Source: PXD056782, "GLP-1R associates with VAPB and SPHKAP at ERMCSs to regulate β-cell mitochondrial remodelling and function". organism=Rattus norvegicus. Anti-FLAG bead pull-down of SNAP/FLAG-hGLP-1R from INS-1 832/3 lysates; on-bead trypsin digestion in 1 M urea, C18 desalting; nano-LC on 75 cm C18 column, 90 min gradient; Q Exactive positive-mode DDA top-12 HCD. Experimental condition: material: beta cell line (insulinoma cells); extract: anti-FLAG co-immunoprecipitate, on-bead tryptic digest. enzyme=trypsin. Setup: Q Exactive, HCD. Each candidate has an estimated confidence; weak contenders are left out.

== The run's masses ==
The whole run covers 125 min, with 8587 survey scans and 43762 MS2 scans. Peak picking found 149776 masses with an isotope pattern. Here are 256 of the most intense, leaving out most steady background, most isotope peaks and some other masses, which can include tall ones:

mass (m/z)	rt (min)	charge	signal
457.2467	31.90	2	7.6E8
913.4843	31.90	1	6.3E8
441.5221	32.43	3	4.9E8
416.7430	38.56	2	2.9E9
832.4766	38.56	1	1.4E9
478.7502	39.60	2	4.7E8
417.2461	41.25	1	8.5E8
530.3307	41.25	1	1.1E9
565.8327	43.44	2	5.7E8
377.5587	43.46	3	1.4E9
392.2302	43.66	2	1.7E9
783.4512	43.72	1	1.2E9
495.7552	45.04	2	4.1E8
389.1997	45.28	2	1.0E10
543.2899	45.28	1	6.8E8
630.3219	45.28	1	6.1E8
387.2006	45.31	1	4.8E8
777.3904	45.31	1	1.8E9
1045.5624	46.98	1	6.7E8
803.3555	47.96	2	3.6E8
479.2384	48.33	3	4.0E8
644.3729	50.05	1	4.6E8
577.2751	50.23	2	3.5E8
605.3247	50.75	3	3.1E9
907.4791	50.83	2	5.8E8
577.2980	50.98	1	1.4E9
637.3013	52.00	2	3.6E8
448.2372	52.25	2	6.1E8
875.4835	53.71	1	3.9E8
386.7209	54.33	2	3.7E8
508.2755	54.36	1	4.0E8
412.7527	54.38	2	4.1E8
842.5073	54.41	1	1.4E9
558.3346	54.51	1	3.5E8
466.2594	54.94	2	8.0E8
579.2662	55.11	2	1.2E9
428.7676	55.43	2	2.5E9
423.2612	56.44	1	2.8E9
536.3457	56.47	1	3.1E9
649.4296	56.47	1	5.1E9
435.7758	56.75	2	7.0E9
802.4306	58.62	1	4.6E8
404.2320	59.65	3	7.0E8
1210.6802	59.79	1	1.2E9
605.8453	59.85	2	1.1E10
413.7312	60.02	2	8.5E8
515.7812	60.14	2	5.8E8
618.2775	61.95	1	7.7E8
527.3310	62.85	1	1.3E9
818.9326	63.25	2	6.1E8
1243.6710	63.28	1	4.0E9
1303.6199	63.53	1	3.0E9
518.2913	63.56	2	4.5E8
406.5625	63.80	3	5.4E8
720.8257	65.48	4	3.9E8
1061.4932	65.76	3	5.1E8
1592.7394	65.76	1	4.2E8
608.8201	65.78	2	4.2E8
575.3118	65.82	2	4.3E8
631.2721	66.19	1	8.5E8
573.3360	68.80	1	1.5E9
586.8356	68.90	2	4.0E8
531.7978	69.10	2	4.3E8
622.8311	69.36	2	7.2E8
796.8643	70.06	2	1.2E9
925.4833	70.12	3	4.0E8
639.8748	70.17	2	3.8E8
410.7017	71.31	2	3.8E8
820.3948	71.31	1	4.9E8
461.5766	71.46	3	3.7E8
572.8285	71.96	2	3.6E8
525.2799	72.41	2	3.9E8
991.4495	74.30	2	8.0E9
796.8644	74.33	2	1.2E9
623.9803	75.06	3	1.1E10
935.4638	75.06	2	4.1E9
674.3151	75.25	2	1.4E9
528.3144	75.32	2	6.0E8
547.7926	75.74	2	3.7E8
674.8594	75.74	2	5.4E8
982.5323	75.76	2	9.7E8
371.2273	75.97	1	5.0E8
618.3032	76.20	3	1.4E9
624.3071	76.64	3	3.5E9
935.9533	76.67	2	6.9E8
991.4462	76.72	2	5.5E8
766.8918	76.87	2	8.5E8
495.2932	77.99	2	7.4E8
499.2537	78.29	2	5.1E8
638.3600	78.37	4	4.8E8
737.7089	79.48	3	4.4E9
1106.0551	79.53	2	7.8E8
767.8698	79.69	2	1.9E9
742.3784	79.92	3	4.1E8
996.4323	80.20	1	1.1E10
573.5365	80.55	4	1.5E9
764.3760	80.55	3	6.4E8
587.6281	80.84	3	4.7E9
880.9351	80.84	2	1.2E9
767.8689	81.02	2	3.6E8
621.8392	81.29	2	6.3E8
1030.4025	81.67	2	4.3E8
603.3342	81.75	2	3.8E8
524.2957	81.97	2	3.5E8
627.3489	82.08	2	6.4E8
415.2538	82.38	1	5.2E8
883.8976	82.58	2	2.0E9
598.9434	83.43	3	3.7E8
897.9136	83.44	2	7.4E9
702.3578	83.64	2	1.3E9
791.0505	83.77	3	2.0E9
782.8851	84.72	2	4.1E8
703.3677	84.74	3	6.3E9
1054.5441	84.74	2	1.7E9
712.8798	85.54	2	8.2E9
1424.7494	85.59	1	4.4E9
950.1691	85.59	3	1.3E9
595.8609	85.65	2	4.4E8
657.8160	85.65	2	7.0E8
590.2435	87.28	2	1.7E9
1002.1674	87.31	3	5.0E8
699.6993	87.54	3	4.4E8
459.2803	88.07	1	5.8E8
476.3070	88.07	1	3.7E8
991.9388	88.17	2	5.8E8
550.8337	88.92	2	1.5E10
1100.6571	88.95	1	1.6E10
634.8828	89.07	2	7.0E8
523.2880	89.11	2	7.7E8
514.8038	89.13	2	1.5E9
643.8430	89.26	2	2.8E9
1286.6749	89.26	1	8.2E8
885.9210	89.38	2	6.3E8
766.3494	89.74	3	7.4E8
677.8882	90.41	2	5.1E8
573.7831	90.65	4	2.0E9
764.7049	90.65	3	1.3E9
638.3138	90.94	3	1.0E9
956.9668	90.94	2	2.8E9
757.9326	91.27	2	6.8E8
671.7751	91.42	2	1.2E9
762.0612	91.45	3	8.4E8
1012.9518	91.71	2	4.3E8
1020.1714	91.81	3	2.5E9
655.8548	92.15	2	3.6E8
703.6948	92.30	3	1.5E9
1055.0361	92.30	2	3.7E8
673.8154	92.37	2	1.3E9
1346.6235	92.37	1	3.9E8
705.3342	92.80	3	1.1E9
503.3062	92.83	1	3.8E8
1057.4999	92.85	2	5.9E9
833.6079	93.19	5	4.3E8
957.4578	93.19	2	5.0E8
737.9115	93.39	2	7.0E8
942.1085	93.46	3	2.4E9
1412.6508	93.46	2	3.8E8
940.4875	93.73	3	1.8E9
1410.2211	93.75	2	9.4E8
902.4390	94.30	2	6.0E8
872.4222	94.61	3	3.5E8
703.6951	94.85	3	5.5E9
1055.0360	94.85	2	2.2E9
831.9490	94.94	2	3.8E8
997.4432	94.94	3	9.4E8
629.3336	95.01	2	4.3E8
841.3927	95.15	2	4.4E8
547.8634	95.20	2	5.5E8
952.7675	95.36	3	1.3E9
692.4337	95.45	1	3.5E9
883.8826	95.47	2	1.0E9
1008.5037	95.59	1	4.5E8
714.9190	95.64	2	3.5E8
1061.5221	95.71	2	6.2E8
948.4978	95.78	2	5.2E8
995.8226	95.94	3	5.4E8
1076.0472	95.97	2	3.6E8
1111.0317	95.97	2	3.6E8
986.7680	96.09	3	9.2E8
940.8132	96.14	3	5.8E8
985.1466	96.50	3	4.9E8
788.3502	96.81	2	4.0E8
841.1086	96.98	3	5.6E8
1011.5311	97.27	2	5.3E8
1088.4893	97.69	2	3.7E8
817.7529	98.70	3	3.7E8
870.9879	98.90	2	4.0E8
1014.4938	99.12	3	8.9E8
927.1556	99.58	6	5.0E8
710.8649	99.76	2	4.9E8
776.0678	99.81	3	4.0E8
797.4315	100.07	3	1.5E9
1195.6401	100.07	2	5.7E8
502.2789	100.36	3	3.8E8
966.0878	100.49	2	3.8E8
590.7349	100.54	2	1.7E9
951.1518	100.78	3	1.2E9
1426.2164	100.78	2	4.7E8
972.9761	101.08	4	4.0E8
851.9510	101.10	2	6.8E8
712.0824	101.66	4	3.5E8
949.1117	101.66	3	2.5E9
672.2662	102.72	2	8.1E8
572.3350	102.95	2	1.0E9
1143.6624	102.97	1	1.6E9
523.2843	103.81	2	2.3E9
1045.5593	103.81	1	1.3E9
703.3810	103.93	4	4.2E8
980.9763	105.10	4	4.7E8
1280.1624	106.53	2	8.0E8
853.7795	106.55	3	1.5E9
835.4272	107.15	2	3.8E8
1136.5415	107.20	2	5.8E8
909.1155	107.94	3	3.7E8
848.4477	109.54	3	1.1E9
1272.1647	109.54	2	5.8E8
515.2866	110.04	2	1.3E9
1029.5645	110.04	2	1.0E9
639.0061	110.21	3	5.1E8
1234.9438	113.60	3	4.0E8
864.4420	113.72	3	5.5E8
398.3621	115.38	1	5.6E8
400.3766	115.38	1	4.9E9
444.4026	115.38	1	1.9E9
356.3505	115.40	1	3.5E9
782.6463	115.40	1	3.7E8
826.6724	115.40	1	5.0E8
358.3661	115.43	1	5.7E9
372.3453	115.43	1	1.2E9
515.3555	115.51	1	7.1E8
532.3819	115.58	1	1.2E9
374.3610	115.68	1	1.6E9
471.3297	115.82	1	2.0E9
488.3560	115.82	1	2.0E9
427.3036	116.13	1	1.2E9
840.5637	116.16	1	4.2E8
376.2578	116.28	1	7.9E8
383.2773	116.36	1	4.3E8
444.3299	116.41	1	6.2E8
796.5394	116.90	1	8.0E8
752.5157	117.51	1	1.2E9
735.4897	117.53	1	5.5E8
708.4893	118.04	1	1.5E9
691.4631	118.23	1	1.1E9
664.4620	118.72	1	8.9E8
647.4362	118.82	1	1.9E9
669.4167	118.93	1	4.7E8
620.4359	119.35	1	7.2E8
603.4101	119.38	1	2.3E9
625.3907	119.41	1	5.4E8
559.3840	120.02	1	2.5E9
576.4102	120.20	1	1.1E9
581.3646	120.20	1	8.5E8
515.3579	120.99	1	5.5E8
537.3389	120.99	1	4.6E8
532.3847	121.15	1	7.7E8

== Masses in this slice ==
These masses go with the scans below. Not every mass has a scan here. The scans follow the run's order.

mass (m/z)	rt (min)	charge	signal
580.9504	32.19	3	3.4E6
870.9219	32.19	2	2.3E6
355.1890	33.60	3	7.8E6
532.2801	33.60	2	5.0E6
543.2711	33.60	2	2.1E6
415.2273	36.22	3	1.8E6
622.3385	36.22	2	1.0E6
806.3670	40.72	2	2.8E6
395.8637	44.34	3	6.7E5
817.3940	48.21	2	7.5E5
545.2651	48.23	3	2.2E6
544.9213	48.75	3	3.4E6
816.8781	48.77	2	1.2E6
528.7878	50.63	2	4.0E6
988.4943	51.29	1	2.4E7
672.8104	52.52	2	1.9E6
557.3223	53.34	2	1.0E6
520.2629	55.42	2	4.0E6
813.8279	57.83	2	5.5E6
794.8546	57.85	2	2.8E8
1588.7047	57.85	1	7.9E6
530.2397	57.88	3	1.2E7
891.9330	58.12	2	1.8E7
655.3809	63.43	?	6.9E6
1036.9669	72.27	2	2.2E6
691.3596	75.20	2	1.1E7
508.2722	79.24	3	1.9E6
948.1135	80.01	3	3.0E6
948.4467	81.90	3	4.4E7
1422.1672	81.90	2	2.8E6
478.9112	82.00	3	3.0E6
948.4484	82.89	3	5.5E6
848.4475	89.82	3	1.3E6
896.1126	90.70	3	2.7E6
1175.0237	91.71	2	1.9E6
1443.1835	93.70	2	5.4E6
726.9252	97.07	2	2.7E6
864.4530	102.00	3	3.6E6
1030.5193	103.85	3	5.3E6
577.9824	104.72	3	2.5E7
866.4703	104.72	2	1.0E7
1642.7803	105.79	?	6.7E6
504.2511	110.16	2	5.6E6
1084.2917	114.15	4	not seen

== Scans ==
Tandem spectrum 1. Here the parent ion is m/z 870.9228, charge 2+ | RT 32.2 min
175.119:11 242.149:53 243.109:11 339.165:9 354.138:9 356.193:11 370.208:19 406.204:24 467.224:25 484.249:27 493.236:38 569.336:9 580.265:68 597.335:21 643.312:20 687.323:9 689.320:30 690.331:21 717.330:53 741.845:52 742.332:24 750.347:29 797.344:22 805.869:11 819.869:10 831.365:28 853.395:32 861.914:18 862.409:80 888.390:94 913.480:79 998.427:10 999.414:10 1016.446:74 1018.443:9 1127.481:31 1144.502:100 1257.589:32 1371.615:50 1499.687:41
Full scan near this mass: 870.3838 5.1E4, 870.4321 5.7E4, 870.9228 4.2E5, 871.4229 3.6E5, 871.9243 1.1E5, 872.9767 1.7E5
Candidate: LQQNLQQGNHSSGSSR
Probability: 0.99
What each peak is:
| m/z | ion |
|---|---|
| 175.119 | y1 |
| 406.204 | y4 |
| 493.236 | y5 |
| 580.265 | y6 |
| 717.330 | y7 |
| 831.365 | y8 |
| 888.390 | y9 |
| 1016.446 | y10 |
| 1144.502 | y11 |
| 1257.589 | y12 |
| 1371.615 | y13 |
| 1499.687 | y14 |
| 750.347 | y14++ |
| 242.149 | b2 |
| 370.208 | b3 |
| 484.249 | b4 |
| 597.335 | b5 |
| 998.427 | y10-H2O |
| 999.414 | y10-NH3 |
| 1127.481 | y11-NH3 |
| 741.845 | y14-NH3++ |
| 805.869 | y15-NH3++ |
| 467.224 | b4-NH3 |
| 569.336 | a5 |
| 861.914 | p-H2O++ |
| 862.409 | p-NH3++ |
| 243.109 | internal-QN |
| 356.193 | internal-QNL |

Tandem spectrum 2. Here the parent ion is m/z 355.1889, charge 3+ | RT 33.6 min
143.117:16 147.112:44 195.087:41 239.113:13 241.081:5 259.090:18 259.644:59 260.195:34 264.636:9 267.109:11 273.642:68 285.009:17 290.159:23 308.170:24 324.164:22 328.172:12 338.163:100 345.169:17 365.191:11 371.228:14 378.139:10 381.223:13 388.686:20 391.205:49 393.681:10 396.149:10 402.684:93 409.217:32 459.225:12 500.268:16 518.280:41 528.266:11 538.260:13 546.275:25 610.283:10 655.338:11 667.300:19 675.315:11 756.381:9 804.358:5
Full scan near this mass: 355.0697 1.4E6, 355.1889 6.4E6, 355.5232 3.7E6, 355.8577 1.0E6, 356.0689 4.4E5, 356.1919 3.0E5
Candidate: HGLTHEELK
Probability: 0.99
What each peak is:
| m/z | ion |
|---|---|
| 147.112 | y1 |
| 260.195 | y2 |
| 518.280 | y4 |
| 259.644 | y4++ |
| 655.338 | y5 |
| 328.172 | y5++ |
| 756.381 | y6 |
| 195.087 | b2 |
| 308.170 | b3 |
| 409.217 | b4 |
| 546.275 | b5 |
| 273.642 | b5++ |
| 675.315 | b6 |
| 338.163 | b6++ |
| 804.358 | b7 |
| 402.684 | b7++ |
| 459.225 | b8++ |
| 371.228 | y3-H2O |
| 500.268 | y4-H2O |
| 290.159 | b3-H2O |
| 391.205 | b4-H2O |
| 528.266 | b5-H2O |
| 264.636 | b5-H2O++ |
| 393.681 | b7-H2O++ |
| 381.223 | a4 |
| 239.113 | internal-TH |
| 241.081 | internal-EE-H2O |
| 259.090 | internal-EE |
| 267.109 | internal-HE |
| 378.139 | internal-HEE-H2O |
| 396.149 | internal-HEE |

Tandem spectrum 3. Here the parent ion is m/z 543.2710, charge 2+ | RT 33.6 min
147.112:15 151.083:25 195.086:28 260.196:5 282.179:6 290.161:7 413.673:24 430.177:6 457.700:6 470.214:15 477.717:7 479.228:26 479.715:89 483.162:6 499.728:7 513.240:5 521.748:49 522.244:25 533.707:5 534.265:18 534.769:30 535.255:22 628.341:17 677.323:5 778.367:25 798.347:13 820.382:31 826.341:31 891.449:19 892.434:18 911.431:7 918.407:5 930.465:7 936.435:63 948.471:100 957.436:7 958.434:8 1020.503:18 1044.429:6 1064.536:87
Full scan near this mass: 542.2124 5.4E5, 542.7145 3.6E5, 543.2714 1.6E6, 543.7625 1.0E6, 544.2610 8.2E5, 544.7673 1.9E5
Relative to scan 2, this peptide measures about 21.98 Da heavier. Recurring here: scan 2's b2, y1 and y2. Shifted by that mass, divided by the ion's charge: scan 2's b7 to 826.341, b7++ to 413.673, b8++ to 470.214, y5 to 677.323, y6 to 778.367.
Candidate: HGLTHEELK + a sodium ion in place of a proton (+21.982 Da) (site open)
Probability: 0.90
What each peak is:
| m/z | ion |
|---|---|
| 147.112 | y1 |
| 260.196 | y2 |
| 677.323 | y5 |
| 778.367 | y6 |
| 891.449 | y7 |
| 948.471 | y8 |
| 195.086 | b2 |
| 826.341 | b7 |
| 413.673 | b7++ |
| 470.214 | b8++ |
| 930.465 | y8-H2O |
| 290.161 | b3-H2O |
| 798.347 | a7 |
| 534.265 | p-H2O++ |

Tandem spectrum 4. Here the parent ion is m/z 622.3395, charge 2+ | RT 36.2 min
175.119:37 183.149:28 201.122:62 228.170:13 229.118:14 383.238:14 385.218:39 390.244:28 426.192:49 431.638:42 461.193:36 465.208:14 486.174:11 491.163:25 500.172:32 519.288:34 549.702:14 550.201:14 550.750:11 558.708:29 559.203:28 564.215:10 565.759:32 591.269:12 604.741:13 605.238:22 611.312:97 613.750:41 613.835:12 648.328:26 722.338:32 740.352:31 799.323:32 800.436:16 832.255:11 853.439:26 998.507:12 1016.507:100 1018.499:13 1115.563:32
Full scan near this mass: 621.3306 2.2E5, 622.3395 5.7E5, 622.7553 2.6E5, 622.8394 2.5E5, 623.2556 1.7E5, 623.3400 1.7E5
Candidate: KVYLEPEHTK
Probability: 0.99
What each peak is:
| m/z | ion |
|---|---|
| 385.218 | y3 |
| 611.312 | y5 |
| 740.352 | y6 |
| 853.439 | y7 |
| 1016.507 | y8 |
| 1115.563 | y9 |
| 228.170 | b2 |
| 722.338 | y6-H2O |
| 465.208 | internal-PEHT |

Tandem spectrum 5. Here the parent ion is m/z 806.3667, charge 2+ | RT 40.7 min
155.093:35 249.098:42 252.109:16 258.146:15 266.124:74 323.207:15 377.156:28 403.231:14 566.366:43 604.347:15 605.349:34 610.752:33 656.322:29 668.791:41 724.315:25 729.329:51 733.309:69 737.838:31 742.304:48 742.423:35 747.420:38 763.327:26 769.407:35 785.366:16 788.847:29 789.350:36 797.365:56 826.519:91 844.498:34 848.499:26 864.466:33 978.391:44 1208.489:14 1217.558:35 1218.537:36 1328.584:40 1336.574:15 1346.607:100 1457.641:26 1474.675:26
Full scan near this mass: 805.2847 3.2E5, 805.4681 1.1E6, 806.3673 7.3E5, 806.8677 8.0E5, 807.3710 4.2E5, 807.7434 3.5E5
Candidate: HQEGEIFDTEKEK + a sodium ion in place of a proton (+21.982 Da) (site open)
Probability: 0.90
What each peak is:
| m/z | ion |
|---|---|
| 1217.558 | y10 |
| 1346.607 | y11 |
| 1474.675 | y12 |
| 737.838 | y12++ |
| 266.124 | b2 |
| 978.391 | b8 |
| 1208.489 | b10 |
| 1336.574 | b11 |
| 668.791 | b11++ |
| 733.309 | b12++ |
| 258.146 | y2-H2O |
| 1328.584 | y11-H2O |
| 1457.641 | y12-NH3 |
| 729.329 | y12-NH3++ |
| 249.098 | b2-NH3 |
| 377.156 | b3-H2O |
| 724.315 | b12-H2O++ |
| 797.365 | p-H2O++ |

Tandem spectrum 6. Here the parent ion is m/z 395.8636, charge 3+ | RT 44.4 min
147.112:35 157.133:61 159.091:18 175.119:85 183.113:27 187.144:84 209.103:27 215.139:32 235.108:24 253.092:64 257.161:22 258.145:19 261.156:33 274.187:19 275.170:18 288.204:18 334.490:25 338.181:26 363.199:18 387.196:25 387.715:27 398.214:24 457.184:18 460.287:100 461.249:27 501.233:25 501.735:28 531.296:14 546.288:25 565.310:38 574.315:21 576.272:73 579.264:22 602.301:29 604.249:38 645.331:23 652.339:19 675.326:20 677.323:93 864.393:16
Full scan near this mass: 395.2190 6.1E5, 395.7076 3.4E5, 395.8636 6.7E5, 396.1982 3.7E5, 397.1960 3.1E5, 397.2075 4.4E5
Candidate: AIHDFGFHNK
Probability: 0.99
What each peak is:
| m/z | ion |
|---|---|
| 147.112 | y1 |
| 261.156 | y2 |
| 398.214 | y3 |
| 602.301 | y5 |
| 864.393 | y7 |
| 501.233 | y8++ |
| 334.490 | y8+++ |
| 157.133 | a2 |
| 501.735 | y8++ M+1 |

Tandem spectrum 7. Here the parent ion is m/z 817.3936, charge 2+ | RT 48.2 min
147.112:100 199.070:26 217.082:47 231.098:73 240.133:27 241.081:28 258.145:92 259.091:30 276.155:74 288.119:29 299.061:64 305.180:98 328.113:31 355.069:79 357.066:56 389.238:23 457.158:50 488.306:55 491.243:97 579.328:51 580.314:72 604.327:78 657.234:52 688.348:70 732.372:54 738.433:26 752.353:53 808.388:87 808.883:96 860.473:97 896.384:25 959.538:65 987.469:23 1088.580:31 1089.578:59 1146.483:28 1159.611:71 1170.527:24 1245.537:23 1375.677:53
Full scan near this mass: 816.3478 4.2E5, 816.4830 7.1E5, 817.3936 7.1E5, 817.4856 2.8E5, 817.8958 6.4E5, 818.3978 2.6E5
Candidate: EESEAEVKEDVIEK
Probability: 0.99
What each peak is:
| m/z | ion |
|---|---|
| 147.112 | y1 |
| 276.155 | y2 |
| 389.238 | y3 |
| 488.306 | y4 |
| 732.372 | y6 |
| 860.473 | y7 |
| 959.538 | y8 |
| 1088.580 | y9 |
| 1159.611 | y10 |
| 580.314 | y10++ |
| 1375.677 | y12 |
| 688.348 | y12++ |
| 259.091 | b2 |
| 1146.483 | b10 |
| 1245.537 | b11 |
| 258.145 | y2-H2O |
| 241.081 | b2-H2O |
| 328.113 | b3-H2O |
| 457.158 | b4-H2O |
| 657.234 | b6-H2O |
| 231.098 | a2 |
| 808.388 | p-H2O++ |
| 808.883 | p-NH3++ |
| 199.070 | internal-ES-H2O |
| 217.082 | internal-ES |
| 288.119 | internal-SEA |

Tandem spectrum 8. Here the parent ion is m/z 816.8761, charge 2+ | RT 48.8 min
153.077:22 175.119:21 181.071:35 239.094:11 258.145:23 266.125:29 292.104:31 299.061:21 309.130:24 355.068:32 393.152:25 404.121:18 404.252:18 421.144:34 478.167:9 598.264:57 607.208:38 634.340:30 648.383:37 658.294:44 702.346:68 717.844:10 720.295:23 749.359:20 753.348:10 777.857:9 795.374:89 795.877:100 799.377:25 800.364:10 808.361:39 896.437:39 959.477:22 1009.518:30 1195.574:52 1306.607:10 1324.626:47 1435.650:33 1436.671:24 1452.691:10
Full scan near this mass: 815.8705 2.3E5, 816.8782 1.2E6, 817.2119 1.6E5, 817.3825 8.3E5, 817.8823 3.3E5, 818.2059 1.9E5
Candidate: [Carbamyl]-HQEGEIFDTEKEK
Probability: 0.85
What each peak is:
| m/z | ion |
|---|---|
| 404.252 | y3 |
| 634.340 | y5 |
| 749.359 | y6 |
| 896.437 | y7 |
| 1009.518 | y8 |
| 1195.574 | y10 |
| 1324.626 | y11 |
| 1452.691 | y12 |
| 181.071 | b1 |
| 309.130 | b2 |
| 258.145 | y2-H2O |
| 1306.607 | y11-H2O |
| 1435.650 | y12-NH3 |
| 717.844 | y12-H2O++ |
| 292.104 | b2-NH3 |
| 421.144 | b3-NH3 |
| 478.167 | b4-NH3 |
| 607.208 | b5-NH3 |
| 720.295 | b6-NH3 |
| 153.077 | a1 |
| 808.361 | p-NH3++ |

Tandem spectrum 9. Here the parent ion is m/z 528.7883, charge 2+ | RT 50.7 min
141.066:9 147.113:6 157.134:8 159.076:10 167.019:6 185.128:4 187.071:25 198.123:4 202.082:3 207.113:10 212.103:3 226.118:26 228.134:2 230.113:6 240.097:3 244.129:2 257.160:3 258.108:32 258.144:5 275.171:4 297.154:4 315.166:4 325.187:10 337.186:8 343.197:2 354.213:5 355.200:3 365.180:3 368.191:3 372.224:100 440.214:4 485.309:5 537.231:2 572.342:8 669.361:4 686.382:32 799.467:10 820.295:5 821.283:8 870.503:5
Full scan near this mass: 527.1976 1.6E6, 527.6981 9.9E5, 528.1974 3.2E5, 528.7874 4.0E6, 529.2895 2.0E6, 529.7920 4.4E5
Candidate: ADALNSIPQK
Probability: 0.99
What each peak is:
| m/z | ion |
|---|---|
| 147.113 | y1 |
| 275.171 | y2 |
| 372.224 | y3 |
| 485.309 | y4 |
| 572.342 | y5 |
| 686.382 | y6 |
| 799.467 | y7 |
| 870.503 | y8 |
| 187.071 | b2 |
| 258.108 | b3 |
| 257.160 | y2-H2O |
| 258.144 | y2-NH3 |
| 354.213 | y3-H2O |
| 355.200 | y3-NH3 |
| 669.361 | y6-NH3 |
| 240.097 | b3-H2O |
| 159.076 | a2 |
| 230.113 | a3 |
| 157.134 | internal-AL-CO |
| 185.128 | internal-AL |
| 198.123 | internal-PQ-CO |
| 202.082 | internal-NS |
| 226.118 | internal-PQ |
| 228.134 | internal-LN |
| 297.154 | internal-LNS-H2O |
| 315.166 | internal-LNS |

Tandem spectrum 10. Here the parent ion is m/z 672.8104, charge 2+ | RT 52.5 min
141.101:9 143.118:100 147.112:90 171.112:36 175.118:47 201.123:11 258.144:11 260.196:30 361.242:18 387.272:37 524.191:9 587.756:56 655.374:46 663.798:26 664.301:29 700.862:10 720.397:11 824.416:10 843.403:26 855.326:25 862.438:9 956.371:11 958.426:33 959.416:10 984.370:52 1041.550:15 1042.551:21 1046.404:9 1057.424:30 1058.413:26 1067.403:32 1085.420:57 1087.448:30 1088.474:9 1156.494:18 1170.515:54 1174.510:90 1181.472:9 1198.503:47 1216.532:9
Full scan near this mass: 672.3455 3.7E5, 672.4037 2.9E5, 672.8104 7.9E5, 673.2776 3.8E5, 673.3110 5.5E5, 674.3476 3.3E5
Candidate: GLSEDTTEETLK, carrying a sodium ion in place of a proton (+21.982 Da) at an undetermined site
Probability: 0.90
What each peak is:
| m/z | ion |
|---|---|
| 147.112 | y1 |
| 260.196 | y2 |
| 361.242 | y3 |
| 843.403 | y7 |
| 958.426 | y8 |
| 1174.510 | y10 |
| 587.756 | y10++ |
| 171.112 | b2 |
| 258.144 | b3 |
| 984.370 | b9 |
| 1085.420 | b10 |
| 1198.503 | b11 |
| 1156.494 | y10-H2O |
| 1067.403 | b10-H2O |
| 143.118 | a2 |
| 1057.424 | a10 |
| 1170.515 | a11 |
| 663.798 | p-H2O++ |
| 664.301 | p-NH3++ |
| 201.123 | internal-LS |

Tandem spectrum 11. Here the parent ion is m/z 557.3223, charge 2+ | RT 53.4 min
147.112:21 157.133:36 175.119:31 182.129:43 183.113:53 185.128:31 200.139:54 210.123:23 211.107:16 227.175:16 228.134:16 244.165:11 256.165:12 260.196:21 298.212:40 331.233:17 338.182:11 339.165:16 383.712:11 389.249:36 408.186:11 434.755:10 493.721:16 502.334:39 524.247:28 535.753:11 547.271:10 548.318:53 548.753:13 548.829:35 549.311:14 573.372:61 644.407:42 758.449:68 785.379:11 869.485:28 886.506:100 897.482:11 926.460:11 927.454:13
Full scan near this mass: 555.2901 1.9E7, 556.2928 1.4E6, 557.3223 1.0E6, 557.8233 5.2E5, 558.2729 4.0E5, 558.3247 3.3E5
Candidate: QVQNAAITLR
Probability: 0.99
What each peak is:
| m/z | ion |
|---|---|
| 175.119 | y1 |
| 389.249 | y3 |
| 502.334 | y4 |
| 573.372 | y5 |
| 644.407 | y6 |
| 758.449 | y7 |
| 886.506 | y8 |
| 228.134 | b2 |
| 869.485 | y8-NH3 |
| 434.755 | y8-H2O++ |
| 210.123 | b2-H2O |
| 211.107 | b2-NH3 |
| 338.182 | b3-H2O |
| 339.165 | b3-NH3 |
| 524.247 | b5-NH3 |
| 200.139 | a2 |
| 548.318 | p-H2O++ |
| 157.133 | internal-AI-CO |
| 185.128 | internal-AI |
| 256.165 | internal-AAI |

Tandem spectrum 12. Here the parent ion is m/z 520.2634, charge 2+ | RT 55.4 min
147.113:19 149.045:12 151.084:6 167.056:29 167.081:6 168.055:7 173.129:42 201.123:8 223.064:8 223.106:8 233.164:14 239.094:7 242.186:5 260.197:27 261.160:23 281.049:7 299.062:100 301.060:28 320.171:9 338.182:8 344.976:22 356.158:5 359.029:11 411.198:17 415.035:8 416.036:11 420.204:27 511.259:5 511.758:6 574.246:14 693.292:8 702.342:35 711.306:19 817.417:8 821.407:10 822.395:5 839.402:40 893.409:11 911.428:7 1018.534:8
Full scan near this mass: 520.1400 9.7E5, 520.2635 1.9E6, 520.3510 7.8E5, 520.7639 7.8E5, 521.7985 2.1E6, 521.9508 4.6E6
Candidate: SIHTLFGDK with a sodium ion in place of a proton (+21.982 Da); the site is not settled
Probability: 0.30
Other possibilities: SLHTLFGDK with a sodium ion in place of a proton (+21.982 Da) (unlocalised) - 0.05
The sequence fits with Ile and with Leu.
What each peak is (best match):
| m/z | ion |
|---|---|
| 147.113 | y1 |
| 702.342 | y6 |
| 839.402 | y7 |
| 420.204 | y7++ |
| 201.123 | b2 |
| 338.182 | b3 |
| 893.409 | b8 |
| 411.198 | y7-H2O++ |
| 320.171 | b3-H2O |
| 173.129 | a2 |
| 511.259 | p-H2O++ |
| 511.758 | p-H2O++ M+1 |

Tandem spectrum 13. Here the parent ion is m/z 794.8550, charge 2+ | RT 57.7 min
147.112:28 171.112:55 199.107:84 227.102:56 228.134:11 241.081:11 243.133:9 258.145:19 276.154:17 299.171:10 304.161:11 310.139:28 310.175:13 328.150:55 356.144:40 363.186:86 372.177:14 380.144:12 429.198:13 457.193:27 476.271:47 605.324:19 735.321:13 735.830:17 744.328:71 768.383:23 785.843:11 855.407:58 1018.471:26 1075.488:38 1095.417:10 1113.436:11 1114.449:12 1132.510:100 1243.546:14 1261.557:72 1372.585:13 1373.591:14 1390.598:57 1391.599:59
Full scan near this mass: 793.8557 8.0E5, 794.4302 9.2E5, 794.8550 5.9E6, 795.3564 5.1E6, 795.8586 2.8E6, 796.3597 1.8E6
Candidate: TPEEGGYSYEISEK
Probability: 0.99
What each peak is:
| m/z | ion |
|---|---|
| 147.112 | y1 |
| 276.154 | y2 |
| 363.186 | y3 |
| 476.271 | y4 |
| 768.383 | y6 |
| 855.407 | y7 |
| 1018.471 | y8 |
| 1075.488 | y9 |
| 1132.510 | y10 |
| 1261.557 | y11 |
| 1390.598 | y12 |
| 744.328 | y13++ |
| 199.107 | b2 |
| 328.150 | b3 |
| 457.193 | b4 |
| 1113.436 | b10 |
| 258.145 | y2-H2O |
| 1243.546 | y11-H2O |
| 1372.585 | y12-H2O |
| 735.321 | y13-H2O++ |
| 310.139 | b3-H2O |
| 1095.417 | b10-H2O |
| 171.112 | a2 |
| 429.198 | a4 |
| 785.843 | p-H2O++ |
| 227.102 | internal-PE |
| 243.133 | internal-EI |
| 356.144 | internal-PEE |
| 380.144 | internal-SYE |
| 735.830 | y13-H2O++ M+1 |
| 1114.449 | b10 M+1 |
| 1373.591 | y12-H2O M+1 |
| 1391.599 | y12 M+1 |

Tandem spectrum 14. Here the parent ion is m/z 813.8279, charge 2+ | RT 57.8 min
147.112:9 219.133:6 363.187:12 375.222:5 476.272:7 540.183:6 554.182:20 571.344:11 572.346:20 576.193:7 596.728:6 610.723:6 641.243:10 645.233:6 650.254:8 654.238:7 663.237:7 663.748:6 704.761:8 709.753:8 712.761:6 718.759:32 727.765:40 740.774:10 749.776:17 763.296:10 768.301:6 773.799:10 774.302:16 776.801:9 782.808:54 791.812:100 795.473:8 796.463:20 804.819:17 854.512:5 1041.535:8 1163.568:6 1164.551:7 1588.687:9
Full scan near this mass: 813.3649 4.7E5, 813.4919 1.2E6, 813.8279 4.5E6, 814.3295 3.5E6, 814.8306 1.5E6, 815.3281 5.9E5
Candidate: TPEEGGYSYEISEK with a calcium ion in place of two protons (+37.947 Da) (unlocalised)
Probability: 0.40
What each peak is:
| m/z | ion |
|---|---|
| 147.112 | y1 |
| 363.187 | y3 |
| 476.272 | y4 |
| 650.254 | y11++ |
| 763.296 | y13++ |
| 804.819 | p-H2O++ |

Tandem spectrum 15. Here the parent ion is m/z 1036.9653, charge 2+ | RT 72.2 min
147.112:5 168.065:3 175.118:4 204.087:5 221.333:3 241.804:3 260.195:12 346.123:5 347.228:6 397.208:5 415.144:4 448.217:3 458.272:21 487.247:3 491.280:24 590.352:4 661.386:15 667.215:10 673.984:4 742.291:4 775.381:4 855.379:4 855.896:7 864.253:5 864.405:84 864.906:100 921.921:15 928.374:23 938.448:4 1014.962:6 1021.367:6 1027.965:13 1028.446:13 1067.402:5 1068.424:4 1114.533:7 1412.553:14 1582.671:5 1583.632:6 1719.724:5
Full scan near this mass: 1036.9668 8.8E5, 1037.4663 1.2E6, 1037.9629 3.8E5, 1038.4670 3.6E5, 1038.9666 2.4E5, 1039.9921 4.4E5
Candidate: TEDPSDSGGLGSTADAVGSSLK + a sodium ion in place of a proton (+21.982 Da) (site open)
Probability: 0.40
What each peak is:
| m/z | ion |
|---|---|
| 147.112 | y1 |
| 260.195 | y2 |
| 347.228 | y3 |
| 491.280 | y5 |
| 590.352 | y6 |
| 661.386 | y7 |
| 1114.533 | y12 |
| 864.405 | y19++ |
| 921.921 | y20++ |
| 346.123 | b3 |
| 1412.553 | b15 |
| 855.896 | y19-NH3++ |
| 1027.965 | p-H2O++ |
| 1028.446 | p-NH3++ |
| 415.144 | internal-DPSD |
| 864.906 | y19++ M+1 |

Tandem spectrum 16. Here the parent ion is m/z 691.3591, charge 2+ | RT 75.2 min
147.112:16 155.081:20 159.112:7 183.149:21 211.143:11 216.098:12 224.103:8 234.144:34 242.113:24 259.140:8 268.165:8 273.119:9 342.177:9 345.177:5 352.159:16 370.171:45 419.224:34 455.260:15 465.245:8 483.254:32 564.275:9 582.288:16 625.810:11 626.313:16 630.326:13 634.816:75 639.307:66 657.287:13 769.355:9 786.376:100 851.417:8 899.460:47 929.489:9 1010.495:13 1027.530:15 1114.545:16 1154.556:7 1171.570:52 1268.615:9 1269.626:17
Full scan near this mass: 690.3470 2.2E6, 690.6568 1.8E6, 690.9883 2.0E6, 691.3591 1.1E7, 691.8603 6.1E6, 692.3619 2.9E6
Candidate: LPGSQIFGYGQSK
Probability: 0.99
What each peak is:
| m/z | ion |
|---|---|
| 147.112 | y1 |
| 234.144 | y2 |
| 419.224 | y4 |
| 582.288 | y5 |
| 639.307 | y6 |
| 786.376 | y7 |
| 899.460 | y8 |
| 1114.545 | y10 |
| 1171.570 | y11 |
| 1268.615 | y12 |
| 634.816 | y12++ |
| 211.143 | b2 |
| 268.165 | b3 |
| 483.254 | b5 |
| 345.177 | y3-NH3 |
| 564.275 | y5-H2O |
| 769.355 | y7-NH3 |
| 1010.495 | y9-NH3 |
| 625.810 | y12-H2O++ |
| 465.245 | b5-H2O |
| 183.149 | a2 |
| 455.260 | a5 |
| 155.081 | internal-PG |
| 216.098 | internal-SQ |
| 224.103 | internal-PGS-H2O |
| 242.113 | internal-PGS |
| 273.119 | internal-GSQ |
| 370.171 | internal-PGSQ |
| 630.326 | internal-PGSQIF |
| 626.313 | y12-H2O++ M+1 |

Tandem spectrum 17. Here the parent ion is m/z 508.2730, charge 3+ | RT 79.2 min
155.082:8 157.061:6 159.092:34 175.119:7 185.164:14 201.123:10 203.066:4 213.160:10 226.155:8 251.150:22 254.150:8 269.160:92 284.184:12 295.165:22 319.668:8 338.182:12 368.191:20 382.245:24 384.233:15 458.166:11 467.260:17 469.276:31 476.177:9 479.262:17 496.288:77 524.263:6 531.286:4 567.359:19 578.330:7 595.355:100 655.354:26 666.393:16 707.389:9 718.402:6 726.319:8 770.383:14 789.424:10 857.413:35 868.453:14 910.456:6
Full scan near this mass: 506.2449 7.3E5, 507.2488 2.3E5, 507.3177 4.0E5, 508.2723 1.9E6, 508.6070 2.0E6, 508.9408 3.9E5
Candidate: KPGVNVASDWSIHL
Probability: 0.99
What each peak is:
| m/z | ion |
|---|---|
| 269.160 | y2 |
| 469.276 | y4 |
| 655.354 | y5 |
| 770.383 | y6 |
| 857.413 | y7 |
| 226.155 | b2 |
| 382.245 | b4 |
| 496.288 | b5 |
| 595.355 | b6 |
| 666.393 | b7 |
| 868.453 | b9 |
| 251.150 | y2-H2O |
| 479.262 | b5-NH3 |
| 578.330 | b6-NH3 |
| 567.359 | a6 |
| 155.082 | internal-PG |
| 201.123 | internal-SI |
| 203.066 | internal-SD |
| 254.150 | internal-PGV |
| 338.182 | internal-SIH |
| 368.191 | internal-PGVN |
| 467.260 | internal-PGVNV |
| 476.177 | internal-SDWS |
| 524.263 | internal-WSIH |
| 159.092 | W immonium |

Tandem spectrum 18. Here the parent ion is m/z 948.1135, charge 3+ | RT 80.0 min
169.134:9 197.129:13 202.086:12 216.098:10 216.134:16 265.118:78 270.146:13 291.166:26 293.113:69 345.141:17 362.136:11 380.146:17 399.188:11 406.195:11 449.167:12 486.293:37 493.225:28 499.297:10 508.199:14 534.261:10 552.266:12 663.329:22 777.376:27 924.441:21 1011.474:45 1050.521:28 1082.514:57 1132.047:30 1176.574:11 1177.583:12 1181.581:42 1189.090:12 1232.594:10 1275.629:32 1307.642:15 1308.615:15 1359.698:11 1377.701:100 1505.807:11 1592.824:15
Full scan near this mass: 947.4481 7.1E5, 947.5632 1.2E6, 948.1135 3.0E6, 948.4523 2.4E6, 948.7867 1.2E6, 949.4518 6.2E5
Candidate: YESSLYSQEYSKPVVASFNGLSDGSK
Probability: 0.90
What each peak is:
| m/z | ion |
|---|---|
| 291.166 | y3 |
| 406.195 | y4 |
| 493.225 | y5 |
| 663.329 | y7 |
| 777.376 | y8 |
| 924.441 | y9 |
| 1011.474 | y10 |
| 1082.514 | y11 |
| 1181.581 | y12 |
| 1377.701 | y14 |
| 1505.807 | y15 |
| 1592.824 | y16 |
| 1050.521 | y20++ |
| 1132.047 | y21++ |
| 1275.629 | y24++ |
| 293.113 | b2 |
| 380.146 | b3 |
| 216.134 | y2-H2O |
| 1359.698 | y14-H2O |
| 362.136 | b3-H2O |
| 449.167 | b4-H2O |
| 265.118 | a2 |
| 169.134 | internal-PV-CO |
| 197.129 | internal-PV |
| 216.098 | internal-SQ |
| 345.141 | internal-SQE |

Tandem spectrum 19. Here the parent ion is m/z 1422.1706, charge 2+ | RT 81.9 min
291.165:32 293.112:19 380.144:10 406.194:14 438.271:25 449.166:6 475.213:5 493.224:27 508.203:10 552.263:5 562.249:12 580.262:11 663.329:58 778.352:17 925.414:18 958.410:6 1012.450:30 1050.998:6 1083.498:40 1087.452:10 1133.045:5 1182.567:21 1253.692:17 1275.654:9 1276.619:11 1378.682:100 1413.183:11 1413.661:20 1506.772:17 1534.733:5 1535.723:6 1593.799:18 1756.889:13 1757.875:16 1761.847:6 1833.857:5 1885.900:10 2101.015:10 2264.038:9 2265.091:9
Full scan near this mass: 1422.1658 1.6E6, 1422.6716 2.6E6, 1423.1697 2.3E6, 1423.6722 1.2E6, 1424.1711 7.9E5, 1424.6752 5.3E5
Compared with scan 18, this peptide measures about 1.01 Da heavier. Shared peaks include that scan's b2, b3, y3, y4, y5 and y7. Moved by the same mass: that scan's y12 to 1182.567, y14 to 1378.682, y16 to 1593.799.
Candidate: YESSLYSQEYSKPVVASFN[Deamidated]GLSDGSK
Probability: 0.99
What each peak is:
| m/z | ion |
|---|---|
| 291.165 | y3 |
| 406.194 | y4 |
| 493.224 | y5 |
| 663.329 | y7 |
| 778.352 | y8 |
| 925.414 | y9 |
| 1012.450 | y10 |
| 1083.498 | y11 |
| 1182.567 | y12 |
| 1378.682 | y14 |
| 1506.772 | y15 |
| 1593.799 | y16 |
| 1756.889 | y17 |
| 1885.900 | y18 |
| 2101.015 | y20 |
| 1050.998 | y20++ |
| 2264.038 | y21 |
| 293.112 | b2 |
| 380.144 | b3 |
| 580.262 | b5 |
| 958.410 | b8 |
| 1087.452 | b9 |
| 475.213 | y5-H2O |
| 449.166 | b4-H2O |
| 562.249 | b5-H2O |
| 552.263 | a5 |
| 1413.661 | p-NH3++ |
| 508.203 | internal-YSQE |

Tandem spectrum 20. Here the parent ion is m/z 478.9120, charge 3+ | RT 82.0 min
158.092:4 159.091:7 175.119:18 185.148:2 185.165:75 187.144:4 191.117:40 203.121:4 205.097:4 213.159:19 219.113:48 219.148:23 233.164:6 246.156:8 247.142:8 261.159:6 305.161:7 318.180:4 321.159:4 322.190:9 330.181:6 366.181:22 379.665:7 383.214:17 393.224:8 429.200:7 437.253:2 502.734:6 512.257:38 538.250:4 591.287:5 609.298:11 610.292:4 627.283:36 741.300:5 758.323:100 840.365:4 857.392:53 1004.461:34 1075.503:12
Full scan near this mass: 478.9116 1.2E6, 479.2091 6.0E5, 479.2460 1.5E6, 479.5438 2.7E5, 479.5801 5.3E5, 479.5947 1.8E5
Candidate: VIFAFVMDEHAR
Probability: 0.99
What each peak is:
| m/z | ion |
|---|---|
| 175.119 | y1 |
| 246.156 | y2 |
| 383.214 | y3 |
| 512.257 | y4 |
| 627.283 | y5 |
| 758.323 | y6 |
| 379.665 | y6++ |
| 857.392 | y7 |
| 429.200 | y7++ |
| 1004.461 | y8 |
| 502.734 | y8++ |
| 1075.503 | y9 |
| 538.250 | y9++ |
| 213.159 | b2 |
| 158.092 | y1-NH3 |
| 741.300 | y6-NH3 |
| 840.365 | y7-NH3 |
| 185.165 | a2 |
| 191.117 | internal-FA-CO |
| 219.113 | internal-FA |
| 219.148 | internal-FV-CO |
| 233.164 | internal-IF-CO |
| 247.142 | internal-FV |
| 261.159 | internal-IF |
| 318.180 | internal-AFV |
| 366.181 | internal-FAF |

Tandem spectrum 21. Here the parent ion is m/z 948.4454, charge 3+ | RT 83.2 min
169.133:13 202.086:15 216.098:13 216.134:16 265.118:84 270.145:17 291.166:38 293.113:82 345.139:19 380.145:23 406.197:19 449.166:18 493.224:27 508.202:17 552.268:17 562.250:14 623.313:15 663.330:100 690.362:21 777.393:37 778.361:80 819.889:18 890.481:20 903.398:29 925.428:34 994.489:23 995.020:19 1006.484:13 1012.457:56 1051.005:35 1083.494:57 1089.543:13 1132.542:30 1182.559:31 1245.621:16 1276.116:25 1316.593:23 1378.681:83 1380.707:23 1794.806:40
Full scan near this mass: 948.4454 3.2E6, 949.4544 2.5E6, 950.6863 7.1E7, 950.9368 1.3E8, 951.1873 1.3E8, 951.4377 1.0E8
The same neutral mass as scan 19, in a different charge state. The peaks in common include that scan's y7, y8, y9, y10, y11, y12, y14 and y20++.
Candidate: YESSLYSQEYSKPVVASFN[Deamidated]GLSDGSK
Probability: 0.99
What each peak is:
| m/z | ion |
|---|---|
| 291.166 | y3 |
| 406.197 | y4 |
| 493.224 | y5 |
| 663.330 | y7 |
| 778.361 | y8 |
| 925.428 | y9 |
| 1012.457 | y10 |
| 1083.494 | y11 |
| 1182.559 | y12 |
| 1378.681 | y14 |
| 1051.005 | y20++ |
| 1132.542 | y21++ |
| 1276.116 | y24++ |
| 293.113 | b2 |
| 380.145 | b3 |
| 216.134 | y2-H2O |
| 449.166 | b4-H2O |
| 562.250 | b5-H2O |
| 265.118 | a2 |
| 216.098 | internal-SQ |
| 345.139 | internal-SQE |
| 508.202 | internal-YSQE |

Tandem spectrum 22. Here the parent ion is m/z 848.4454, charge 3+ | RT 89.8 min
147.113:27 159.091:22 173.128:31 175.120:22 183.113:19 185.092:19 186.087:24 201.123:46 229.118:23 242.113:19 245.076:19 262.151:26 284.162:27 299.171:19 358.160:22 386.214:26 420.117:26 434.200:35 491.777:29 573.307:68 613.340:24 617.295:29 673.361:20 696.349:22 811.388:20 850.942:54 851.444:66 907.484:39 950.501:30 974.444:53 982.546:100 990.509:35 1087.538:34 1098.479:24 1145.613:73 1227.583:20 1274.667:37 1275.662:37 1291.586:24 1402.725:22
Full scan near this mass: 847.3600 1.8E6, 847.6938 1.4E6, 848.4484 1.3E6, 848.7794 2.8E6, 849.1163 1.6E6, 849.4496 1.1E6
Candidate: VTTADELLGQLQGQVTEKDQEIK
Probability: 0.90
What each peak is:
| m/z | ion |
|---|---|
| 147.113 | y1 |
| 990.509 | y8 |
| 1274.667 | y11 |
| 1402.725 | y12 |
| 850.942 | y15++ |
| 907.484 | y16++ |
| 201.123 | b2 |
| 183.113 | b2-H2O |
| 284.162 | b3-H2O |
| 173.128 | a2 |
| 299.171 | internal-LGQ |
| 358.160 | internal-DEL |
| 851.444 | y15++ M+1 |
| 1275.662 | y11 M+1 |

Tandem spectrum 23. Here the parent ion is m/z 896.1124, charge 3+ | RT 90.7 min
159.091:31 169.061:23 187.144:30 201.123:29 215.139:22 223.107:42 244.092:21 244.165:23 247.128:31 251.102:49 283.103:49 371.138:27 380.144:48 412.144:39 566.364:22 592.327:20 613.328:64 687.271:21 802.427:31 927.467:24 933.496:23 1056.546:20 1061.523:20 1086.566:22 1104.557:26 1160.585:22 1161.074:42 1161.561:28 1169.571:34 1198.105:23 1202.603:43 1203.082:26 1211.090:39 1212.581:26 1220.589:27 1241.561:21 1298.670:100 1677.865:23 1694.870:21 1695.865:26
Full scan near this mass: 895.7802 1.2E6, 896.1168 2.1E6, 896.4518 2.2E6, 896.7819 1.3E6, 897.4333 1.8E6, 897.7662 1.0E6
Candidate: QDSQGQKTEPLQ[Deamidated]ALPEGPAHCPKPK at M+1
Probability: 0.25
Other possibilities: QDSQGQKTEPLQALPEGPAHCPKPK at M+2 - 0.05; QDSQ[Deamidated]GQKTEPLQALPEGPAHCPKPK at M+1 - 0.05; QDSQGQ[Deamidated]KTEPLQALPEGPAHCPKPK at M+1 - 0.05
The 1 Da shift has two readings: isotope or deamidation.
What each peak is (best match):
| m/z | ion |
|---|---|
| 244.165 | y2 |
| 1160.585 | y11 |
| 244.092 | b2 |
| 1212.581 | b11 |

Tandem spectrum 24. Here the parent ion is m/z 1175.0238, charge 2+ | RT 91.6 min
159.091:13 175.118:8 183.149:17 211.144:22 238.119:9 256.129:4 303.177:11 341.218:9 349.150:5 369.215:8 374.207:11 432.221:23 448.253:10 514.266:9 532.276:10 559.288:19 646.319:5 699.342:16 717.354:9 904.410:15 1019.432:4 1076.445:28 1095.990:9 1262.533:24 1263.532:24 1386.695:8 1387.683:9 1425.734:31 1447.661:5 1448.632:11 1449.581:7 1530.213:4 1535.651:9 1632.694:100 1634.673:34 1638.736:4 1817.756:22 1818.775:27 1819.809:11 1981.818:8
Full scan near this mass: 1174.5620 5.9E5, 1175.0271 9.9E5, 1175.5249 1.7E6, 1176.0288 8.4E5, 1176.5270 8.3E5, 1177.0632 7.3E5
Candidate: GTPLYGQPSWWGDEEVDEQR
Probability: 0.99
What each peak is:
| m/z | ion |
|---|---|
| 175.118 | y1 |
| 303.177 | y2 |
| 432.221 | y3 |
| 646.319 | y5 |
| 904.410 | y7 |
| 1019.432 | y8 |
| 1076.445 | y9 |
| 1262.533 | y10 |
| 1448.632 | y11 |
| 1535.651 | y12 |
| 1632.694 | y13 |
| 1817.756 | y15 |
| 1095.990 | y18++ |
| 256.129 | b3 |
| 369.215 | b4 |
| 532.276 | b5 |
| 717.354 | b7 |
| 238.119 | b3-H2O |
| 514.266 | b5-H2O |
| 699.342 | b7-H2O |
| 341.218 | a4 |
| 183.149 | internal-PL-CO |
| 211.144 | internal-PL |
| 349.150 | internal-YGQ |
| 374.207 | internal-PLY |
| 559.288 | internal-PLYGQ |
| 159.091 | W immonium |
| 1263.532 | y10 M+1 |

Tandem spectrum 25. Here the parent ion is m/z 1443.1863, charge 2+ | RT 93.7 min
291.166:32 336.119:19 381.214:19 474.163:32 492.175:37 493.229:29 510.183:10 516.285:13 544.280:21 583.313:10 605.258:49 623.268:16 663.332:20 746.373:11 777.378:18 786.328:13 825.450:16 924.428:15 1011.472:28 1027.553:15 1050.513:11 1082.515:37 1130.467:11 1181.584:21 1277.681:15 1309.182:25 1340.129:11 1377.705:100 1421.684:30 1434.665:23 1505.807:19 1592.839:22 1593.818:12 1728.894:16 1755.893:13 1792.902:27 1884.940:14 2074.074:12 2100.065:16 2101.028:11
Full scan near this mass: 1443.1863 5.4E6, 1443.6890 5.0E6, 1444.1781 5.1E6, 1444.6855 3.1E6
Relative to scan 18, the neutral mass is about 43.04 Da heavier. The peaks in common include scan 18's y8, y10, y11, y12, y14, y15, y16 and y20++.
Candidate: [Carbamyl]-YESSLYSQEYSKPVVASFNGLSDGSK
Probability: 0.90
What each peak is:
| m/z | ion |
|---|---|
| 291.166 | y3 |
| 493.229 | y5 |
| 663.332 | y7 |
| 777.378 | y8 |
| 1011.472 | y10 |
| 1082.515 | y11 |
| 1181.584 | y12 |
| 1377.705 | y14 |
| 1505.807 | y15 |
| 1592.839 | y16 |
| 1755.893 | y17 |
| 1884.940 | y18 |
| 1050.513 | y20++ |
| 1340.129 | y25++ |
| 336.119 | b2 |
| 510.183 | b4 |
| 623.268 | b5 |
| 786.328 | b6 |
| 1130.467 | b9 |
| 492.175 | b4-H2O |
| 605.258 | b5-H2O |
| 1434.665 | p-NH3++ |

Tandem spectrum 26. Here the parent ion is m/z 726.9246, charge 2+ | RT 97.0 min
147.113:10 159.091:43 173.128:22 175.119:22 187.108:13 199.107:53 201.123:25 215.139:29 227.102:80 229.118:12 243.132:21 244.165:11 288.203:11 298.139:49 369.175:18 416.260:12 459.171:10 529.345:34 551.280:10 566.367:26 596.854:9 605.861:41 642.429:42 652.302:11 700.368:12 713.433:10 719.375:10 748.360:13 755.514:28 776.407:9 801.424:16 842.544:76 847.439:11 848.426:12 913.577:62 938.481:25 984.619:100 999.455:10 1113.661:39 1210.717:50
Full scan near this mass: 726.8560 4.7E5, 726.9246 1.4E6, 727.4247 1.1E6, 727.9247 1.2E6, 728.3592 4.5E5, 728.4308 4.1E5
Candidate: LEPEAASLLLQLR
Probability: 0.99
What each peak is:
| m/z | ion |
|---|---|
| 175.119 | y1 |
| 288.203 | y2 |
| 416.260 | y3 |
| 529.345 | y4 |
| 642.429 | y5 |
| 755.514 | y6 |
| 842.544 | y7 |
| 913.577 | y8 |
| 984.619 | y9 |
| 1113.661 | y10 |
| 1210.717 | y11 |
| 605.861 | y11++ |
| 243.132 | b2 |
| 596.854 | y11-H2O++ |
| 215.139 | a2 |
| 173.128 | internal-SL-CO |
| 199.107 | internal-EP-CO |
| 201.123 | internal-SL |
| 227.102 | internal-EP |
| 298.139 | internal-PEA |
| 369.175 | internal-PEAA |

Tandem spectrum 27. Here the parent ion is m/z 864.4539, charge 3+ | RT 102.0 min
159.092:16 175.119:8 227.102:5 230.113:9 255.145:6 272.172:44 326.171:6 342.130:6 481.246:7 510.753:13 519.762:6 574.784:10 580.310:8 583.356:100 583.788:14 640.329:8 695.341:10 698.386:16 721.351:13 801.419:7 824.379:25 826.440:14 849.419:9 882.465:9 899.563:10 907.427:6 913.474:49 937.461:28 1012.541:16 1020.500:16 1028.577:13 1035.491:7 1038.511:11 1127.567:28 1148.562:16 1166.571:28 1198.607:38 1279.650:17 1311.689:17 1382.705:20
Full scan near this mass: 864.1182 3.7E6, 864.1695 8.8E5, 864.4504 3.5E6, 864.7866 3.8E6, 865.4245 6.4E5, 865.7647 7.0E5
Candidate: ITHEVDELTQIIADVSQDPTLPR at M+1
Probability: 0.90
What each peak is:
| m/z | ion |
|---|---|
| 175.119 | y1 |
| 272.172 | y2 |
| 583.356 | y5 |
| 698.386 | y6 |
| 826.440 | y7 |
| 913.474 | y8 |
| 1012.541 | y9 |
| 1127.567 | y10 |
| 1198.607 | y11 |
| 1311.689 | y12 |
| 481.246 | b4 |
| 580.310 | b5 |
| 695.341 | b6 |
| 824.379 | b7 |
| 937.461 | b8 |
| 1038.511 | b9 |
| 519.762 | b9++ |
| 1166.571 | b10 |
| 583.788 | b10++ |
| 1279.650 | b11 |
| 640.329 | b11++ |
| 255.145 | y2-NH3 |
| 1020.500 | b9-H2O |
| 510.753 | b9-H2O++ |
| 1148.562 | b10-H2O |
| 574.784 | b10-H2O++ |
| 230.113 | internal-TQ |

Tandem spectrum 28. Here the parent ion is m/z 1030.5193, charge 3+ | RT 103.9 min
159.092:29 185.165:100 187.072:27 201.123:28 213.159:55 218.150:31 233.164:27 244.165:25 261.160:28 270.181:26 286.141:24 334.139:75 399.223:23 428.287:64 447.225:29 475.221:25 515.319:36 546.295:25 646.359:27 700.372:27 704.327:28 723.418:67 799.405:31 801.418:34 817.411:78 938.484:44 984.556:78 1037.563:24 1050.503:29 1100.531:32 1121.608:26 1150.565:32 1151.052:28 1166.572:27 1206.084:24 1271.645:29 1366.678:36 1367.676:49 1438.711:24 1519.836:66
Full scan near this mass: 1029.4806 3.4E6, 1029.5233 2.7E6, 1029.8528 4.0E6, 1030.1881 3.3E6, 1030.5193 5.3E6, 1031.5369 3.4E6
Candidate: LVGEFLEVTCISPTFICDHPQIMSPLAK at M+1
Probability: 0.90
What each peak is:
| m/z | ion |
|---|---|
| 218.150 | y2 |
| 428.287 | y4 |
| 515.319 | y5 |
| 646.359 | y6 |
| 984.556 | y9 |
| 1121.608 | y10 |
| 1438.711 | y26++ |
| 213.159 | b2 |
| 270.181 | b3 |
| 399.223 | b4 |
| 546.295 | b5 |
| 201.123 | y2-NH3 |
| 185.165 | a2 |
| 286.141 | internal-VGE |
| 334.139 | internal-GEF |
| 447.225 | internal-GEFL |

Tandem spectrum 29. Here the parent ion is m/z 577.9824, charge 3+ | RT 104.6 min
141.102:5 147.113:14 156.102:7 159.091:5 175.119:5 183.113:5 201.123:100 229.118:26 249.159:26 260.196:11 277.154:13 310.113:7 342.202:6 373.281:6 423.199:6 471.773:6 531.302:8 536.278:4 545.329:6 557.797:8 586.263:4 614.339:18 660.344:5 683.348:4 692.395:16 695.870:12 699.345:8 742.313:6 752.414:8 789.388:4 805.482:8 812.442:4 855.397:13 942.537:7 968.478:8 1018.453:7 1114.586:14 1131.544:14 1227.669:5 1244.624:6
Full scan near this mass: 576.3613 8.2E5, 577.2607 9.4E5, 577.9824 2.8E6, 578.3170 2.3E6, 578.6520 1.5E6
Candidate: DILYIGDHIFGDILK
Probability: 0.99
What each peak is:
| m/z | ion |
|---|---|
| 147.113 | y1 |
| 260.196 | y2 |
| 373.281 | y3 |
| 545.329 | y5 |
| 692.395 | y6 |
| 805.482 | y7 |
| 942.537 | y8 |
| 471.773 | y8++ |
| 1114.586 | y10 |
| 557.797 | y10++ |
| 1227.669 | y11 |
| 614.339 | y11++ |
| 695.870 | y12++ |
| 752.414 | y13++ |
| 229.118 | b2 |
| 342.202 | b3 |
| 1244.624 | b11 |
| 201.123 | a2 |
| 249.159 | internal-LY-CO |
| 277.154 | internal-LY |
| 310.113 | internal-GDH |
| 423.199 | internal-IGDH |

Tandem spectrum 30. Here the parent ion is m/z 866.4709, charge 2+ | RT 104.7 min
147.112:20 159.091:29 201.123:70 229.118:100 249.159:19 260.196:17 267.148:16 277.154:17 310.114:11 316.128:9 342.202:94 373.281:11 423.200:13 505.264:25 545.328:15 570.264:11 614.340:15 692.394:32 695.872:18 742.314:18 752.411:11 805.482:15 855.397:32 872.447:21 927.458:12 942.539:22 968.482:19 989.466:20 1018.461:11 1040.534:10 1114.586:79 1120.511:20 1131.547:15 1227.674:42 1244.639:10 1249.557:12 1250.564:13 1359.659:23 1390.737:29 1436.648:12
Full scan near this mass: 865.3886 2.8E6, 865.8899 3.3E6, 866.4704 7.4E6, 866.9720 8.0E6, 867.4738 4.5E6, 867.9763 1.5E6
The same neutral mass as scan 29, in a different charge state and at about the same time. Shared peaks include scan 29's y6, y7, y8, y10, y11, y11++, y12++ and y13++.
Candidate: DILYIGDHIFGDILK
Probability: 0.99
What each peak is:
| m/z | ion |
|---|---|
| 147.112 | y1 |
| 260.196 | y2 |
| 373.281 | y3 |
| 545.328 | y5 |
| 692.394 | y6 |
| 805.482 | y7 |
| 942.539 | y8 |
| 1114.586 | y10 |
| 1227.674 | y11 |
| 614.340 | y11++ |
| 1390.737 | y12 |
| 695.872 | y12++ |
| 752.411 | y13++ |
| 229.118 | b2 |
| 342.202 | b3 |
| 505.264 | b4 |
| 927.458 | b8 |
| 1040.534 | b9 |
| 1244.639 | b11 |
| 1359.659 | b12 |
| 201.123 | a2 |
| 249.159 | internal-LY-CO |
| 277.154 | internal-LY |
| 310.114 | internal-GDH |
| 423.200 | internal-IGDH |

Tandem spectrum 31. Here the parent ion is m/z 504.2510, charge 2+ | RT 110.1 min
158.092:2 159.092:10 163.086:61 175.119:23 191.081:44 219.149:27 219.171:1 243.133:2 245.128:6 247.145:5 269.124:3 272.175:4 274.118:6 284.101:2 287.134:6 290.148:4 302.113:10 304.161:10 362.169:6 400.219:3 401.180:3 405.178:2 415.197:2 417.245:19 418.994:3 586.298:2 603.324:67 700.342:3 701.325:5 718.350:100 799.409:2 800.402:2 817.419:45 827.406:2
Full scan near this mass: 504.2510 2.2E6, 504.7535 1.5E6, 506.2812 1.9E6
Candidate: [Carbamyl]-FVDLSNNR
Probability: 0.90
What each peak is:
| m/z | ion |
|---|---|
| 175.119 | y1 |
| 603.324 | y5 |
| 718.350 | y6 |
| 817.419 | y7 |
| 191.081 | b1 |
| 290.148 | b2 |
| 405.178 | b3 |
| 158.092 | y1-NH3 |
| 586.298 | y5-NH3 |
| 700.342 | y6-H2O |
| 799.409 | y7-H2O |
| 800.402 | y7-NH3 |
| 701.325 | b6-H2O |
| 163.086 | a1 |

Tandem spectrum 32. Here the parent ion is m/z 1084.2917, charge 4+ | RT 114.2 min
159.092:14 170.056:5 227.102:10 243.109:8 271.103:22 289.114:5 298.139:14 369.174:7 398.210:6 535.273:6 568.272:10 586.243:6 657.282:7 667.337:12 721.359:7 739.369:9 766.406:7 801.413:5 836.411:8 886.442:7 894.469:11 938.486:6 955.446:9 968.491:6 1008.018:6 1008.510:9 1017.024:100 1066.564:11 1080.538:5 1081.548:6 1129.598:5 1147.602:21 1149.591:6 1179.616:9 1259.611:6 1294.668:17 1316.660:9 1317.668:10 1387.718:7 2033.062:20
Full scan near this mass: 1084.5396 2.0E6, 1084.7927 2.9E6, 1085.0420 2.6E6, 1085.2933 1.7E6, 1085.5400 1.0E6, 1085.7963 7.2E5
Candidate: [Carbamyl]-GSTPEAAAQVVQWVSFADSDIVPPASTWVFPTLGIMHHNK
Probability: 0.40
What each peak is:
| m/z | ion |
|---|---|
| 398.210 | y3 |
| 535.273 | y4 |
| 836.411 | y7 |
| 1147.602 | y10 |
| 1294.668 | y11 |
| 968.491 | y17++ |
| 1017.024 | y18++ |
| 1066.564 | y19++ |
| 289.114 | b3 |
| 586.243 | b6 |
| 657.282 | b7 |
| 955.446 | b10 |
| 1129.598 | y10-H2O |
| 1008.018 | y18-H2O++ |
| 1008.510 | y18-NH3++ |
| 170.056 | b2-H2O |
| 271.103 | b3-H2O |
| 227.102 | internal-PE |
| 298.139 | internal-PEA |
| 369.174 | internal-PEAA |
| 568.272 | internal-PEAAAQ |
| 159.092 | W immonium |

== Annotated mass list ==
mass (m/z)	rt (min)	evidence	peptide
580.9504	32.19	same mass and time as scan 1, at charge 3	LQQNLQQGNHSSGSSR
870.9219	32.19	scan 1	LQQNLQQGNHSSGSSR
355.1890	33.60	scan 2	HGLTHEELK
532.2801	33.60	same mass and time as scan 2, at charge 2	HGLTHEELK
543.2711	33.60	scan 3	HGLTHEELK, carrying a sodium ion in place of a proton (+21.982 Da) at an undetermined site
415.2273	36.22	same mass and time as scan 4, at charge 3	KVYLEPEHTK
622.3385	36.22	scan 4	KVYLEPEHTK
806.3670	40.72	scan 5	HQEGEIFDTEKEK plus a sodium ion in place of a proton (+21.982 Da), site not determined
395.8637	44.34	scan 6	AIHDFGFHNK
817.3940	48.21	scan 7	EESEAEVKEDVIEK
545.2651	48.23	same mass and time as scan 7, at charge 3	EESEAEVKEDVIEK
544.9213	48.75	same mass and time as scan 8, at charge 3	[Carbamyl]-HQEGEIFDTEKEK
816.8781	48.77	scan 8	[Carbamyl]-HQEGEIFDTEKEK
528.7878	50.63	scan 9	ADALNSIPQK
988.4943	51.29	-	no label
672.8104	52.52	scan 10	GLSEDTTEETLK with a sodium ion in place of a proton (+21.982 Da); the site is not settled
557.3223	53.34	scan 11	QVQNAAITLR
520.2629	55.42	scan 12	SIHTLFGDK and a sodium ion in place of a proton (+21.982 Da), position not fixed by the fragments (only a guess)
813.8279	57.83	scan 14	TPEEGGYSYEISEK with a calcium ion in place of two protons (+37.947 Da) (unlocalised) (only a guess)
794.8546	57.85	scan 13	TPEEGGYSYEISEK
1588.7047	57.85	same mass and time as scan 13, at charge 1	TPEEGGYSYEISEK
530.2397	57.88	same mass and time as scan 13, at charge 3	TPEEGGYSYEISEK
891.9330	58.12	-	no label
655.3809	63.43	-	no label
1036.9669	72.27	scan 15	TEDPSDSGGLGSTADAVGSSLK and a sodium ion in place of a proton (+21.982 Da), position not fixed by the fragments (only a guess)
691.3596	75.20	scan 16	LPGSQIFGYGQSK
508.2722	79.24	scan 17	KPGVNVASDWSIHL
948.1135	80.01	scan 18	YESSLYSQEYSKPVVASFNGLSDGSK
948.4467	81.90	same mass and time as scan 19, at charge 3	YESSLYSQEYSKPVVASFN[Deamidated]GLSDGSK
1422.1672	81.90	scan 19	YESSLYSQEYSKPVVASFN[Deamidated]GLSDGSK
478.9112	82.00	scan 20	VIFAFVMDEHAR
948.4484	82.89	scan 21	YESSLYSQEYSKPVVASFN[Deamidated]GLSDGSK
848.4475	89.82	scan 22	VTTADELLGQLQGQVTEKDQEIK
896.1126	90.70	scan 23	QDSQGQKTEPLQ[Deamidated]ALPEGPAHCPKPK at M+1 (only a guess)
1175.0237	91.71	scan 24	GTPLYGQPSWWGDEEVDEQR
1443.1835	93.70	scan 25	[Carbamyl]-YESSLYSQEYSKPVVASFNGLSDGSK
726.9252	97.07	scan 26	LEPEAASLLLQLR
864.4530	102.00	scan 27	ITHEVDELTQIIADVSQDPTLPR at M+1
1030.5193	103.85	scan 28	LVGEFLEVTCISPTFICDHPQIMSPLAK at M+1
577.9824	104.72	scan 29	DILYIGDHIFGDILK
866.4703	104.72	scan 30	DILYIGDHIFGDILK
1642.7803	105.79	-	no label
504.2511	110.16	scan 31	[Carbamyl]-FVDLSNNR
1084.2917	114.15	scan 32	[Carbamyl]-GSTPEAAAQVVQWVSFADSDIVPPASTWVFPTLGIMHHNK (only a guess)